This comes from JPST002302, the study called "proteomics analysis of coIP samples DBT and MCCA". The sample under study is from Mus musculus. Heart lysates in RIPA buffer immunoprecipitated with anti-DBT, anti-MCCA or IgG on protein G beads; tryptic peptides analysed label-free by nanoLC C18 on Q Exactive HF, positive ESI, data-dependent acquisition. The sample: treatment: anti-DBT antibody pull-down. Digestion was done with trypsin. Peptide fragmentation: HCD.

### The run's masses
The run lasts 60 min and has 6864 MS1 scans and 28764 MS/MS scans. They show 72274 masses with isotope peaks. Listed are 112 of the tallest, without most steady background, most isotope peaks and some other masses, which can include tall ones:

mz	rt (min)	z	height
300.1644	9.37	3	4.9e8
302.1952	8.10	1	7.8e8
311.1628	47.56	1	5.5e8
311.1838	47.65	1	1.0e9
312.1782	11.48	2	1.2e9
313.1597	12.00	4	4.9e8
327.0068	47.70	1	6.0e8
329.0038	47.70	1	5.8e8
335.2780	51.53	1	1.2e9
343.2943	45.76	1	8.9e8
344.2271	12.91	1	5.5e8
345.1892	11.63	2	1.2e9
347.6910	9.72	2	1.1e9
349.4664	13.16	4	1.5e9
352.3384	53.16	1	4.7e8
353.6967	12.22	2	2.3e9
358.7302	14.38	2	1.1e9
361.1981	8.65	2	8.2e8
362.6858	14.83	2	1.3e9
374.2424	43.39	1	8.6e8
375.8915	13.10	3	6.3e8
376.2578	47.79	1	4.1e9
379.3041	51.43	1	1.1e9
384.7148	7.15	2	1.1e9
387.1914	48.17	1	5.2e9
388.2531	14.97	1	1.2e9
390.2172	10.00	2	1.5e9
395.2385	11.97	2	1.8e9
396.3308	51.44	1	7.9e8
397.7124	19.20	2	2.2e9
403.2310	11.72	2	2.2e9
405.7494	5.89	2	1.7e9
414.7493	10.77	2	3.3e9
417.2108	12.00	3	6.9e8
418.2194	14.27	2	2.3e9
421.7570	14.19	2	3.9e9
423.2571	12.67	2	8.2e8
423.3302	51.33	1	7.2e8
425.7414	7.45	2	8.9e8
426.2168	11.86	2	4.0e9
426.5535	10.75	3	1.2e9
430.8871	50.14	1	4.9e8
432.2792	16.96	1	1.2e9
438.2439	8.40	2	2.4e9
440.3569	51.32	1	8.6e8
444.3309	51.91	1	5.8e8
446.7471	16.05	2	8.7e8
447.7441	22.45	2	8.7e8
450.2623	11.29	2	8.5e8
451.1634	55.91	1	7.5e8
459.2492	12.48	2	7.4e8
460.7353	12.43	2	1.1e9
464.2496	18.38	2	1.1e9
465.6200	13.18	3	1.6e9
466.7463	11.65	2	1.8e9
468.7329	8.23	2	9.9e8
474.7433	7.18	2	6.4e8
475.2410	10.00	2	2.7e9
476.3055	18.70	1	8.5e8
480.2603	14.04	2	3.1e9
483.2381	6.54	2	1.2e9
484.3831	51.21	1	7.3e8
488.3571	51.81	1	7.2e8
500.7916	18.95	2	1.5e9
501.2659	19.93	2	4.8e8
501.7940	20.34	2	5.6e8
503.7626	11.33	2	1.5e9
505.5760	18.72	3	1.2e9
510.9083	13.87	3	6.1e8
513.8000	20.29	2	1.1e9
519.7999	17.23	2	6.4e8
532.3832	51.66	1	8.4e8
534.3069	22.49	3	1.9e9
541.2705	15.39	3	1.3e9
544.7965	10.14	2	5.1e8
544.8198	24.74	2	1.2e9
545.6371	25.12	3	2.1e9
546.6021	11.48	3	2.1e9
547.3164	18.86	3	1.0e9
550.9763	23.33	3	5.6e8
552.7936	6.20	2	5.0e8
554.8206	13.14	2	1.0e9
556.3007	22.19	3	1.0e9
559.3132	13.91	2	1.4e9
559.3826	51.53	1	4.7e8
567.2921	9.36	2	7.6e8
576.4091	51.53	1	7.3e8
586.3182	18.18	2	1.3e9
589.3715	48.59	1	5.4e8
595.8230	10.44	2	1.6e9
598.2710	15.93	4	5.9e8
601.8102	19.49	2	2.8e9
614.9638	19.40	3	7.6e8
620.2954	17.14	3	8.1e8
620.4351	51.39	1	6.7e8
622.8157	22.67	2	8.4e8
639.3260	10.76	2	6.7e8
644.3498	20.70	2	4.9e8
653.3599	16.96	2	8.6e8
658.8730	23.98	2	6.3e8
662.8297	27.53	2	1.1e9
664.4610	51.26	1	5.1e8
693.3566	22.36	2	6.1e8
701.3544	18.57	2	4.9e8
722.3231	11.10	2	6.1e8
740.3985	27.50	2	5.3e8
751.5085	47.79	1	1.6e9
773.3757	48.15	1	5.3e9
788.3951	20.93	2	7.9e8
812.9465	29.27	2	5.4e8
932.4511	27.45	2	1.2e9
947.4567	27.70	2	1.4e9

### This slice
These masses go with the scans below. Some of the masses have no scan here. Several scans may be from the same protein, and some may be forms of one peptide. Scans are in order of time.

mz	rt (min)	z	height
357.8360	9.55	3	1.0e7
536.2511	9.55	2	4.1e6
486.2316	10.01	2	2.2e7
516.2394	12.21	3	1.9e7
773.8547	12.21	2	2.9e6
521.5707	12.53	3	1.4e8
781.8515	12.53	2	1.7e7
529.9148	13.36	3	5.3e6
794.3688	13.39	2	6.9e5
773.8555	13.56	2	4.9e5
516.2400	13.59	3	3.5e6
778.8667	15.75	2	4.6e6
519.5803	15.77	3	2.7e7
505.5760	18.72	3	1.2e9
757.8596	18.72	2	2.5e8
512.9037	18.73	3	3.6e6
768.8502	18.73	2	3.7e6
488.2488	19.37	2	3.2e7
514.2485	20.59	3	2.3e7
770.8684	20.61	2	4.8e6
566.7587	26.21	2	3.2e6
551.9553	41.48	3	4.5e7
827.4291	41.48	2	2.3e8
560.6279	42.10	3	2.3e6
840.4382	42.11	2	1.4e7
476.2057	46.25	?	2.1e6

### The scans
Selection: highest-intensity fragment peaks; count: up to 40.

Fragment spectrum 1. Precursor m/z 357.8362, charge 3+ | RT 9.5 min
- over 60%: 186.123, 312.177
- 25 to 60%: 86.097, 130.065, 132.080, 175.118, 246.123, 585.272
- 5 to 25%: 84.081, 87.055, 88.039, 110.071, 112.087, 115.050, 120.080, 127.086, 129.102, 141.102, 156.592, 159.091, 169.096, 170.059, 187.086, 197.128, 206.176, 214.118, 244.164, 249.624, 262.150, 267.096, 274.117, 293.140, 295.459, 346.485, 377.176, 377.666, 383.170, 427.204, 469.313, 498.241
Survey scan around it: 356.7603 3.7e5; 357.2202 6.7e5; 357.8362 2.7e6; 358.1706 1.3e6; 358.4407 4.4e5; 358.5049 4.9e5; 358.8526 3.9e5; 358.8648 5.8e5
What it could be:
* NVSWSADHR [0.99]
Peak assignments: a1 87.055; imm(D) 88.039; imm(H) 110.071; imm(R-NH3) 112.087; y2^2+ 156.592; imm(W) 159.091; y1 175.118; a2 186.123; b2 214.118; int(SW-CO) 246.123; y4^2+ 249.624; int(SW) 274.117; y5^2+ 293.140; y2 312.177; y6-H2O^2+ 377.176; y6-NH3^2+ 377.666; y3 427.204; y4 498.241; y5 585.272

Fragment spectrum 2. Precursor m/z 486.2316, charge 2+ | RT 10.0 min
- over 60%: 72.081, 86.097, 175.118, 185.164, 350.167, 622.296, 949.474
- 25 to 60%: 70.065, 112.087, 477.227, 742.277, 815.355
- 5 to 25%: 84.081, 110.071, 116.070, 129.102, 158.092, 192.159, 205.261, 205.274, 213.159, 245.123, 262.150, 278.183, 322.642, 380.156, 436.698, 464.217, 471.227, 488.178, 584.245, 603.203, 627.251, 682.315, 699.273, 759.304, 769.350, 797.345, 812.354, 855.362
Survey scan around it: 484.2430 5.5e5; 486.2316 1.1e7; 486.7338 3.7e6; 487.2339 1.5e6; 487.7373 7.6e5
What it could be:
* VIDGATMSR and a sodium ion in place of a proton (+21.982 Da), position not fixed by the fragments [0.90]
Peak assignments: imm(V) 72.081; imm(L/I) 86.097; imm(R-NH3) 112.087; y1-NH3 158.092; y1 175.118; a2 185.164; b2 213.159; y2-NH3 245.123; y2 262.150; b3 350.167; y7^2+ 380.156; y8^2+ 436.698; parent-H2O^2+ 477.227; y6 622.296; y7-NH3 742.277; y7 759.304; a8 769.350; b8 797.345; y8-NH3 855.362

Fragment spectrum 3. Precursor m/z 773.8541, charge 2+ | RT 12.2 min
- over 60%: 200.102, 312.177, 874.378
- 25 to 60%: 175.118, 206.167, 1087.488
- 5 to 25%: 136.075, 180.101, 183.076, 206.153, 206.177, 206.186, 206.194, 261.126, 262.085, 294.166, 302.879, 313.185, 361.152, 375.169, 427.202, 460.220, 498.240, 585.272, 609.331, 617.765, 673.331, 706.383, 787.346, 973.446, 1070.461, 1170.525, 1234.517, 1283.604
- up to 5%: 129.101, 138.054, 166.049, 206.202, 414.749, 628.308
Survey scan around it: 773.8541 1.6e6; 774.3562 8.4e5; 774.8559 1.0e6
Relative to scan 1, this peptide measures about 475.21 Da heavier. The peaks in common include scan 1's y1, y2, y3, y4 and y5.
What it could be:
* AQIM[Oxidation]NVSW[Oxidation]SADHR [0.90]
Peak assignments: y1 175.118; b2-NH3 183.076; b2 200.102; int(IM[Oxidation]) 261.126; int(M[Oxidation]N) 262.085; y2-H2O 294.166; y2 312.177; b3 313.185; int(M[Oxidation]NV) 361.152; int(IM[Oxidation]N) 375.169; y3 427.202; b4 460.220; y4 498.240; y5 585.272; b6-CH4SO 609.331; y10^2+ 617.765; b6 673.331; y6 787.346; y7 874.378; y8 973.446; y9-NH3 1070.461; y9 1087.488; y10-CH4SO 1170.525; y10 1234.517; y11-CH4SO 1283.604

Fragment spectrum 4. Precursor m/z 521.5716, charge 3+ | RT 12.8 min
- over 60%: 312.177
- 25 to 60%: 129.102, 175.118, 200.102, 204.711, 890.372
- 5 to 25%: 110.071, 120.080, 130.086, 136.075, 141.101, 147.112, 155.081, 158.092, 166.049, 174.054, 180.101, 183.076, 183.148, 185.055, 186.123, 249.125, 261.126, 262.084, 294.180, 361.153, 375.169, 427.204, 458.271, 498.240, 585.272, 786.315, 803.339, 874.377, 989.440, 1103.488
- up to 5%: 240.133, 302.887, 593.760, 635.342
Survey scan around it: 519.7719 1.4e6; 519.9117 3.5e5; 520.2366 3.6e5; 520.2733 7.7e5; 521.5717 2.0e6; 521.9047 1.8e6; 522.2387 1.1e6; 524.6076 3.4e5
Compared with scan 3, this peptide measures about 16.00 Da heavier. Shared peaks include scan 3's b2, y1, y2, y3, y4 and y5. Shifted by that mass: that scan's y6 to 803.339, y7 to 890.372, y8 to 989.440, y9 to 1103.488.
What it could be:
* AQIM[Oxidation]NVSW[Dioxidation]SADHR [0.90]
Peak assignments: imm(H) 110.071; y1-NH3 158.092; y1 175.118; b2-NH3 183.076; b2 200.102; int(IM[Oxidation]) 261.126; int(M[Oxidation]N) 262.084; y2 312.177; int(M[Oxidation]NV) 361.153; int(IM[Oxidation]N) 375.169; y3 427.204; y4 498.240; y5 585.272; y6-NH3 786.315; y6 803.339; y7 890.372; y8 989.440; y9 1103.488

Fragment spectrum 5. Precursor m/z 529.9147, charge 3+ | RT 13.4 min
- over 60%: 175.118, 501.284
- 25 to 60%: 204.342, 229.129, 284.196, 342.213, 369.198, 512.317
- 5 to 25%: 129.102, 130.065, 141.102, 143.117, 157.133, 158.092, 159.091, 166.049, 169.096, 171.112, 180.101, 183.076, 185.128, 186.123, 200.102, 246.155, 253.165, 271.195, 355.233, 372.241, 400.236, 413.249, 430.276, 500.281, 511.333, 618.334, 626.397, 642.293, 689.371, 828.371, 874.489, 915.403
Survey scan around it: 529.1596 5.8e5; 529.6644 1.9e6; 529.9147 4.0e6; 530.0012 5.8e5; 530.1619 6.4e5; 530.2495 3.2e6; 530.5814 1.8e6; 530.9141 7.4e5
Against scan 3, this peptide measures about 41.03 Da heavier. Recurring here: that scan's b2 and y1. Shifted by that mass: that scan's y6 to 828.371, y7 to 915.403.
What it could be:
* AQIM[Oxidation]NVSWSADH[Carbamidomethyl]R [0.90]
Peak assignments: y1-NH3 158.092; imm(W) 159.091; y1 175.118; b2-NH3 183.076; b2 200.102; y2 369.198; y5 642.293; y6 828.371; y7 915.403

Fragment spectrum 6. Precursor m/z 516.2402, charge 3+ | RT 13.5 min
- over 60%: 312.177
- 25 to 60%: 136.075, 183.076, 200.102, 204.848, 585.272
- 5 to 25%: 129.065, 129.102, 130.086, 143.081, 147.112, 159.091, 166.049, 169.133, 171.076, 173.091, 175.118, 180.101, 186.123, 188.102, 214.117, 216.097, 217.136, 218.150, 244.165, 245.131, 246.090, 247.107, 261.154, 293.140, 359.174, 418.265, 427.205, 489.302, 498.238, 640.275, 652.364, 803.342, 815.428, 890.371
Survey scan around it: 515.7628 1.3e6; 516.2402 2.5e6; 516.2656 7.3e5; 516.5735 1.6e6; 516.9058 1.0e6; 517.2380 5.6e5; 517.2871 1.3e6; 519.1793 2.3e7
Compared with scan 4, this peptide measures about 15.99 Da lighter. Recurring here: that scan's b2, y1, y2, y3, y4, y5, y6 and y7.
What it could be:
* AQIMNVSW[Dioxidation]SADHR [0.90]
Peak assignments: imm(W) 159.091; y1 175.118; b2-NH3 183.076; int(NV-CO) 186.123; b2 200.102; int(NV) 214.117; int(IM-CO) 217.136; int(IM) 245.131; int(MN) 246.090; y5^2+ 293.140; y2 312.177; int(IMN) 359.174; y3 427.205; y4 498.238; y5 585.272; y6 803.342; y7 890.371

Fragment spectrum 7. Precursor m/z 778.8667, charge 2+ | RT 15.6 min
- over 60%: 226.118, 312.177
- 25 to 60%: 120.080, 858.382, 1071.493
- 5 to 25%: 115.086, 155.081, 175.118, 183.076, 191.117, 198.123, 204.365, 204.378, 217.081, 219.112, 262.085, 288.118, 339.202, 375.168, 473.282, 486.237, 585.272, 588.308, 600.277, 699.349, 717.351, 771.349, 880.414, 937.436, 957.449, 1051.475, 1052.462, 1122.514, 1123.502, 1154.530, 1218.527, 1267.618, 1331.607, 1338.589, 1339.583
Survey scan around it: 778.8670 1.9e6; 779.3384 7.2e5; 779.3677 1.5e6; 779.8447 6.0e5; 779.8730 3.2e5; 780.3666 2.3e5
Against scan 3, this peptide measures about 10.03 Da heavier. The peaks in common include that scan's y1, y2 and y5.
What it could be:
* [Delta:H(2)C(2)]-AQIM[Oxidation]NVSWSADHR [0.90]
Peak assignments: y1 175.118; a2 198.123; b2 226.118; int(M[Oxidation]N) 262.085; y2 312.177; b3 339.202; int(IM[Oxidation]N) 375.168; b4 486.237; y5 585.272; b5 600.277; b6 699.349; y6 771.349; y7 858.382; y8 957.449; y9 1071.493; y10-CH4SO 1154.530; y10 1218.527; y11-CH4SO 1267.618; y11 1331.607

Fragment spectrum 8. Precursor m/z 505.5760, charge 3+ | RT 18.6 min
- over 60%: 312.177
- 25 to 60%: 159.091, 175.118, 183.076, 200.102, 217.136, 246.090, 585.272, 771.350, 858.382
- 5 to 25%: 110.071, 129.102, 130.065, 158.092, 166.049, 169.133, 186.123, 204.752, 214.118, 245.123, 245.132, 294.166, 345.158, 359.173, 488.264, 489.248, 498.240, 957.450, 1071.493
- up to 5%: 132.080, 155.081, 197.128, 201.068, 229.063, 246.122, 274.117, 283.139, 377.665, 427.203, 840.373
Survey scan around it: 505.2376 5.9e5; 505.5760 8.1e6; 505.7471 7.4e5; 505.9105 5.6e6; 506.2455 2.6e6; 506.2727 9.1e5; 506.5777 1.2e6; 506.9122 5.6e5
Against scan 3, the neutral mass is about 31.99 Da lighter. The peaks in common include scan 3's b2, y1, y2, y3, y4 and y5.
What it could be:
* AQIMNVSWSADHR [0.99]
Peak assignments: imm(H) 110.071; y1-NH3 158.092; imm(W) 159.091; y1 175.118; b2-NH3 183.076; int(NV-CO) 186.123; b2 200.102; int(NV) 214.118; int(IM-CO) 217.136; int(IM) 245.132; int(MN) 246.090; int(SW-CO) 246.122; int(SW) 274.117; y2-H2O 294.166; y2 312.177; int(MNV) 345.158; int(IMN) 359.173; y6-NH3^2+ 377.665; y3 427.203; y4 498.240; y5 585.272; y6 771.350; y7-H2O 840.373; y7 858.382; y8 957.450; y9 1071.493

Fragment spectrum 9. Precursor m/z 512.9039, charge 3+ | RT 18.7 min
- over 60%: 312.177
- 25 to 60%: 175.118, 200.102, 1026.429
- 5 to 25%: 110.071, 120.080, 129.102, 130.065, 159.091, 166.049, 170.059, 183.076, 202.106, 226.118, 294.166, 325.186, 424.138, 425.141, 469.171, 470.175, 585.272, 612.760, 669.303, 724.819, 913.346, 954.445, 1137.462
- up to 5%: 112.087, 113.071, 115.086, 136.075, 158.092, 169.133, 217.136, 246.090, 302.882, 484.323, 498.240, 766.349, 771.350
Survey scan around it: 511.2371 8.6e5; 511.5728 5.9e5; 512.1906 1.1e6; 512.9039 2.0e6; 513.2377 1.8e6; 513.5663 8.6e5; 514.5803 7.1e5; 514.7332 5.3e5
What it could be: none found

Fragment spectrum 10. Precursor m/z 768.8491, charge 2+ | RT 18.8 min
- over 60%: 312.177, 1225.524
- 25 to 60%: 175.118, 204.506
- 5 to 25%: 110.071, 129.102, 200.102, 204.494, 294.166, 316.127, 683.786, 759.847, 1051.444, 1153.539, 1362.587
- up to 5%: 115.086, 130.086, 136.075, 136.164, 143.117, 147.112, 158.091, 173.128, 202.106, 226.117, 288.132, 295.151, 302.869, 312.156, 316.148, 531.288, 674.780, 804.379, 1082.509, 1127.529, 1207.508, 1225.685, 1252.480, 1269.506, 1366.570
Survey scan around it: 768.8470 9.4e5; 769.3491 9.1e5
What it could be: no peptide assigned

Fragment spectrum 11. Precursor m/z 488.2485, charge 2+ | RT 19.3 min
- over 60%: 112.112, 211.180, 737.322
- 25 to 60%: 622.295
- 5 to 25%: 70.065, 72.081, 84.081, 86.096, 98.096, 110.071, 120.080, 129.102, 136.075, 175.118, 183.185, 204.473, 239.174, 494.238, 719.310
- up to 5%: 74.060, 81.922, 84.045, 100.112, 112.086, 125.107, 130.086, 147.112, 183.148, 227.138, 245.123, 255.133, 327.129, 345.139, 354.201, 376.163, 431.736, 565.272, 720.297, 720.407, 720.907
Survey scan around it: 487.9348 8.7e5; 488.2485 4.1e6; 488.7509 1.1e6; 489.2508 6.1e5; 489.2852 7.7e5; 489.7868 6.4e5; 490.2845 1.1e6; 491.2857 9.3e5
Against scan 2, the neutral mass is about 4.03 Da heavier. The peaks in common include scan 2's y1 and y6. Moved by the same mass: scan 2's b3 to 354.201.
What it could be:
* [Delta:H(2)C(2)]-VIDGATMSR [0.85]
Peak assignments: imm(V) 72.081; imm(T) 74.060; imm(L/I) 86.096; a1 98.096; imm(R-NH3) 112.086; y1 175.118; a2 211.180; b2 239.174; y2-NH3 245.123; int(DGAT) 345.139; b3 354.201; y3-NH3 376.163; y4 494.238; y5 565.272; y6 622.295; y7-H2O 719.310; y7-NH3 720.297; y7 737.322

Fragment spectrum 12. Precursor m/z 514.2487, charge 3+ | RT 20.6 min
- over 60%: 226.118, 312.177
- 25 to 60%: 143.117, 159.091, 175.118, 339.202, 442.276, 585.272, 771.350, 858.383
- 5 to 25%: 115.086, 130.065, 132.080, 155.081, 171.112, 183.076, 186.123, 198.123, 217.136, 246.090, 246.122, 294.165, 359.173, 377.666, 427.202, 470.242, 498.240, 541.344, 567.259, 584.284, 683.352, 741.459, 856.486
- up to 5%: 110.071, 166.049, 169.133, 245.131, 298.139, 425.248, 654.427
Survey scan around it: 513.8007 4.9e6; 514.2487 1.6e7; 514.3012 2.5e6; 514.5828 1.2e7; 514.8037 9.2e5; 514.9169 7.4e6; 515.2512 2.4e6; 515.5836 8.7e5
Against scan 7, the neutral mass is about 15.99 Da lighter. The peaks in common include that scan's b2, b3, y1, y2, y5, y6 and y7. Moved by the same mass: that scan's b4 to 470.242, b5 to 584.284, b6 to 683.352.
What it could be:
* [Delta:H(2)C(2)]-AQIMNVSWSADHR [0.90]
Peak assignments: imm(H) 110.071; imm(W) 159.091; y1 175.118; a2 198.123; int(IM-CO) 217.136; b2 226.118; int(IM) 245.131; int(MN) 246.090; y2-H2O 294.165; y2 312.177; b3 339.202; int(IMN) 359.173; y6-NH3^2+ 377.666; y3 427.202; b4 470.242; y4 498.240; b5-NH3 567.259; b5 584.284; y5 585.272; b6 683.352; y6 771.350; y7 858.383

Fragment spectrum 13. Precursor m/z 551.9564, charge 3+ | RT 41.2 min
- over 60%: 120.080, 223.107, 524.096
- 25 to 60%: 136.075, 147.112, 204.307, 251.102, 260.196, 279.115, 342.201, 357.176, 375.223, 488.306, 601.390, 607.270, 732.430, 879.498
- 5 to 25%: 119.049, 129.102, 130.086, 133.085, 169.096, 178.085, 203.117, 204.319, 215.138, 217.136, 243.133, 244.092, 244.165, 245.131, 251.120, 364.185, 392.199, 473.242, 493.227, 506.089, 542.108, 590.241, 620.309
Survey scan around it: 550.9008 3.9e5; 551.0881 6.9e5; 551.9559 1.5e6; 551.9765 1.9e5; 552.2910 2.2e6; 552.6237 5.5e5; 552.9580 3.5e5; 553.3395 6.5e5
What it could be:
* SYLENPAFMLLDLK [0.99]
Peak assignments: imm(F) 120.080; y1-H2O 129.102; y1-NH3 130.086; imm(Y) 136.075; y1 147.112; int(PA) 169.096; int(LE-CO) 215.138; int(ML-CO) 217.136; a2 223.107; int(LE) 243.133; int(EN) 244.092; int(ML) 245.131; b2 251.102; int(FM-CO) 251.120; y2 260.196; int(FM) 279.115; int(LLD) 342.201; int(LEN) 357.176; b3 364.185; y3 375.223; int(FML) 392.199; int(MLLD) 473.242; y4 488.306; b4 493.227; b5-NH3 590.241; y5 601.390; b5 607.270; y6 732.430; y7 879.498

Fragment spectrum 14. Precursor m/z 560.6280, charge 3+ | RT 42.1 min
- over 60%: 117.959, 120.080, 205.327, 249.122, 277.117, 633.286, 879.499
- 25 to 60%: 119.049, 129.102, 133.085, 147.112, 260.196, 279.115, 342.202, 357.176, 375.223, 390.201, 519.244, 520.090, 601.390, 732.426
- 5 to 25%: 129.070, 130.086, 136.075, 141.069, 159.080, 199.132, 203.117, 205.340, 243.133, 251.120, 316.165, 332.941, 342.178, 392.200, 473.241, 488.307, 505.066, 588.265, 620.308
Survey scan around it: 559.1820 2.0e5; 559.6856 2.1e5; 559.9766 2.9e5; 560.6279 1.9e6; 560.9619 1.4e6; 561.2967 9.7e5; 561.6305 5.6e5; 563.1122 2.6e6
Against scan 13, this peptide measures about 26.01 Da heavier. Recurring here: scan 13's y1, y2, y3, y4, y5, y6 and y7. Moved by the same mass: scan 13's b2 to 277.117, b3 to 390.201, b4 to 519.244, b5 to 633.286.
What it could be:
* [Delta:H(2)C(2)]-SYLENPAFMLLDLK [0.90]
Peak assignments: imm(F) 120.080; y1-H2O 129.102; y1-NH3 130.086; imm(Y) 136.075; y1 147.112; int(LE) 243.133; a2 249.122; int(FM-CO) 251.120; y2 260.196; b2 277.117; int(FM) 279.115; int(PAF) 316.165; int(LLD) 342.202; int(LEN) 357.176; y3 375.223; b3 390.201; int(FML) 392.200; int(MLLD) 473.241; y4 488.307; b4 519.244; y5 601.390; b5 633.286; y6 732.426; y7 879.499

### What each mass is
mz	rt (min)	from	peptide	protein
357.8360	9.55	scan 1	NVSWSADHR	Dbt
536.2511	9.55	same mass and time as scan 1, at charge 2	NVSWSADHR	Dbt
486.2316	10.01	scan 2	VIDGATMSR and a sodium ion in place of a proton (+21.982 Da), position not fixed by the fragments	Dbt
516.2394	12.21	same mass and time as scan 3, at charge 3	AQIM[Oxidation]NVSW[Oxidation]SADHR	Dbt
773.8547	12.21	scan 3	AQIM[Oxidation]NVSW[Oxidation]SADHR	Dbt
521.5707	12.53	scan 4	AQIM[Oxidation]NVSW[Dioxidation]SADHR	Dbt
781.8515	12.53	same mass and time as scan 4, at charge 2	AQIM[Oxidation]NVSW[Dioxidation]SADHR	Dbt
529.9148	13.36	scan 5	AQIM[Oxidation]NVSWSADH[Carbamidomethyl]R	Dbt
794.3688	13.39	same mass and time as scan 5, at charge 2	AQIM[Oxidation]NVSWSADH[Carbamidomethyl]R	Dbt
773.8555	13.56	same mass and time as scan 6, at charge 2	AQIMNVSW[Dioxidation]SADHR	Dbt
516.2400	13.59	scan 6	AQIMNVSW[Dioxidation]SADHR	Dbt
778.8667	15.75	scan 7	[Delta:H(2)C(2)]-AQIM[Oxidation]NVSWSADHR	Dbt
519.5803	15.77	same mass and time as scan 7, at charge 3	[Delta:H(2)C(2)]-AQIM[Oxidation]NVSWSADHR	Dbt
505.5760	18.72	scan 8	AQIMNVSWSADHR	Dbt
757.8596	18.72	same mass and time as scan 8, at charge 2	AQIMNVSWSADHR	Dbt
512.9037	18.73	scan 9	unknown	-
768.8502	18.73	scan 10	unknown	-
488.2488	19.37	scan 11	[Delta:H(2)C(2)]-VIDGATMSR	Dbt
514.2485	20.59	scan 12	[Delta:H(2)C(2)]-AQIMNVSWSADHR	Dbt
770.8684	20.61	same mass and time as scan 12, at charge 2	[Delta:H(2)C(2)]-AQIMNVSWSADHR	Dbt
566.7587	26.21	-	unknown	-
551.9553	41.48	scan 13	SYLENPAFMLLDLK	Dbt
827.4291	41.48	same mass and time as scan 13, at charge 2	SYLENPAFMLLDLK	Dbt
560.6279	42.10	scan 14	[Delta:H(2)C(2)]-SYLENPAFMLLDLK	Dbt
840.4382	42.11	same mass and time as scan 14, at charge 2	[Delta:H(2)C(2)]-SYLENPAFMLLDLK	Dbt
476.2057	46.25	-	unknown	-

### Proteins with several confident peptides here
- Scans 1, 2, 3, 4, 5, 6, 7, 8, 11, 12, 13 and 14: 4 peptides of Lipoamide acyltransferase component of branched-chain alpha-keto acid dehydrogenase complex, mitochondrial (Dbt, P53395). These scans cover residues 441-462 and 469-482 of its 482 residues.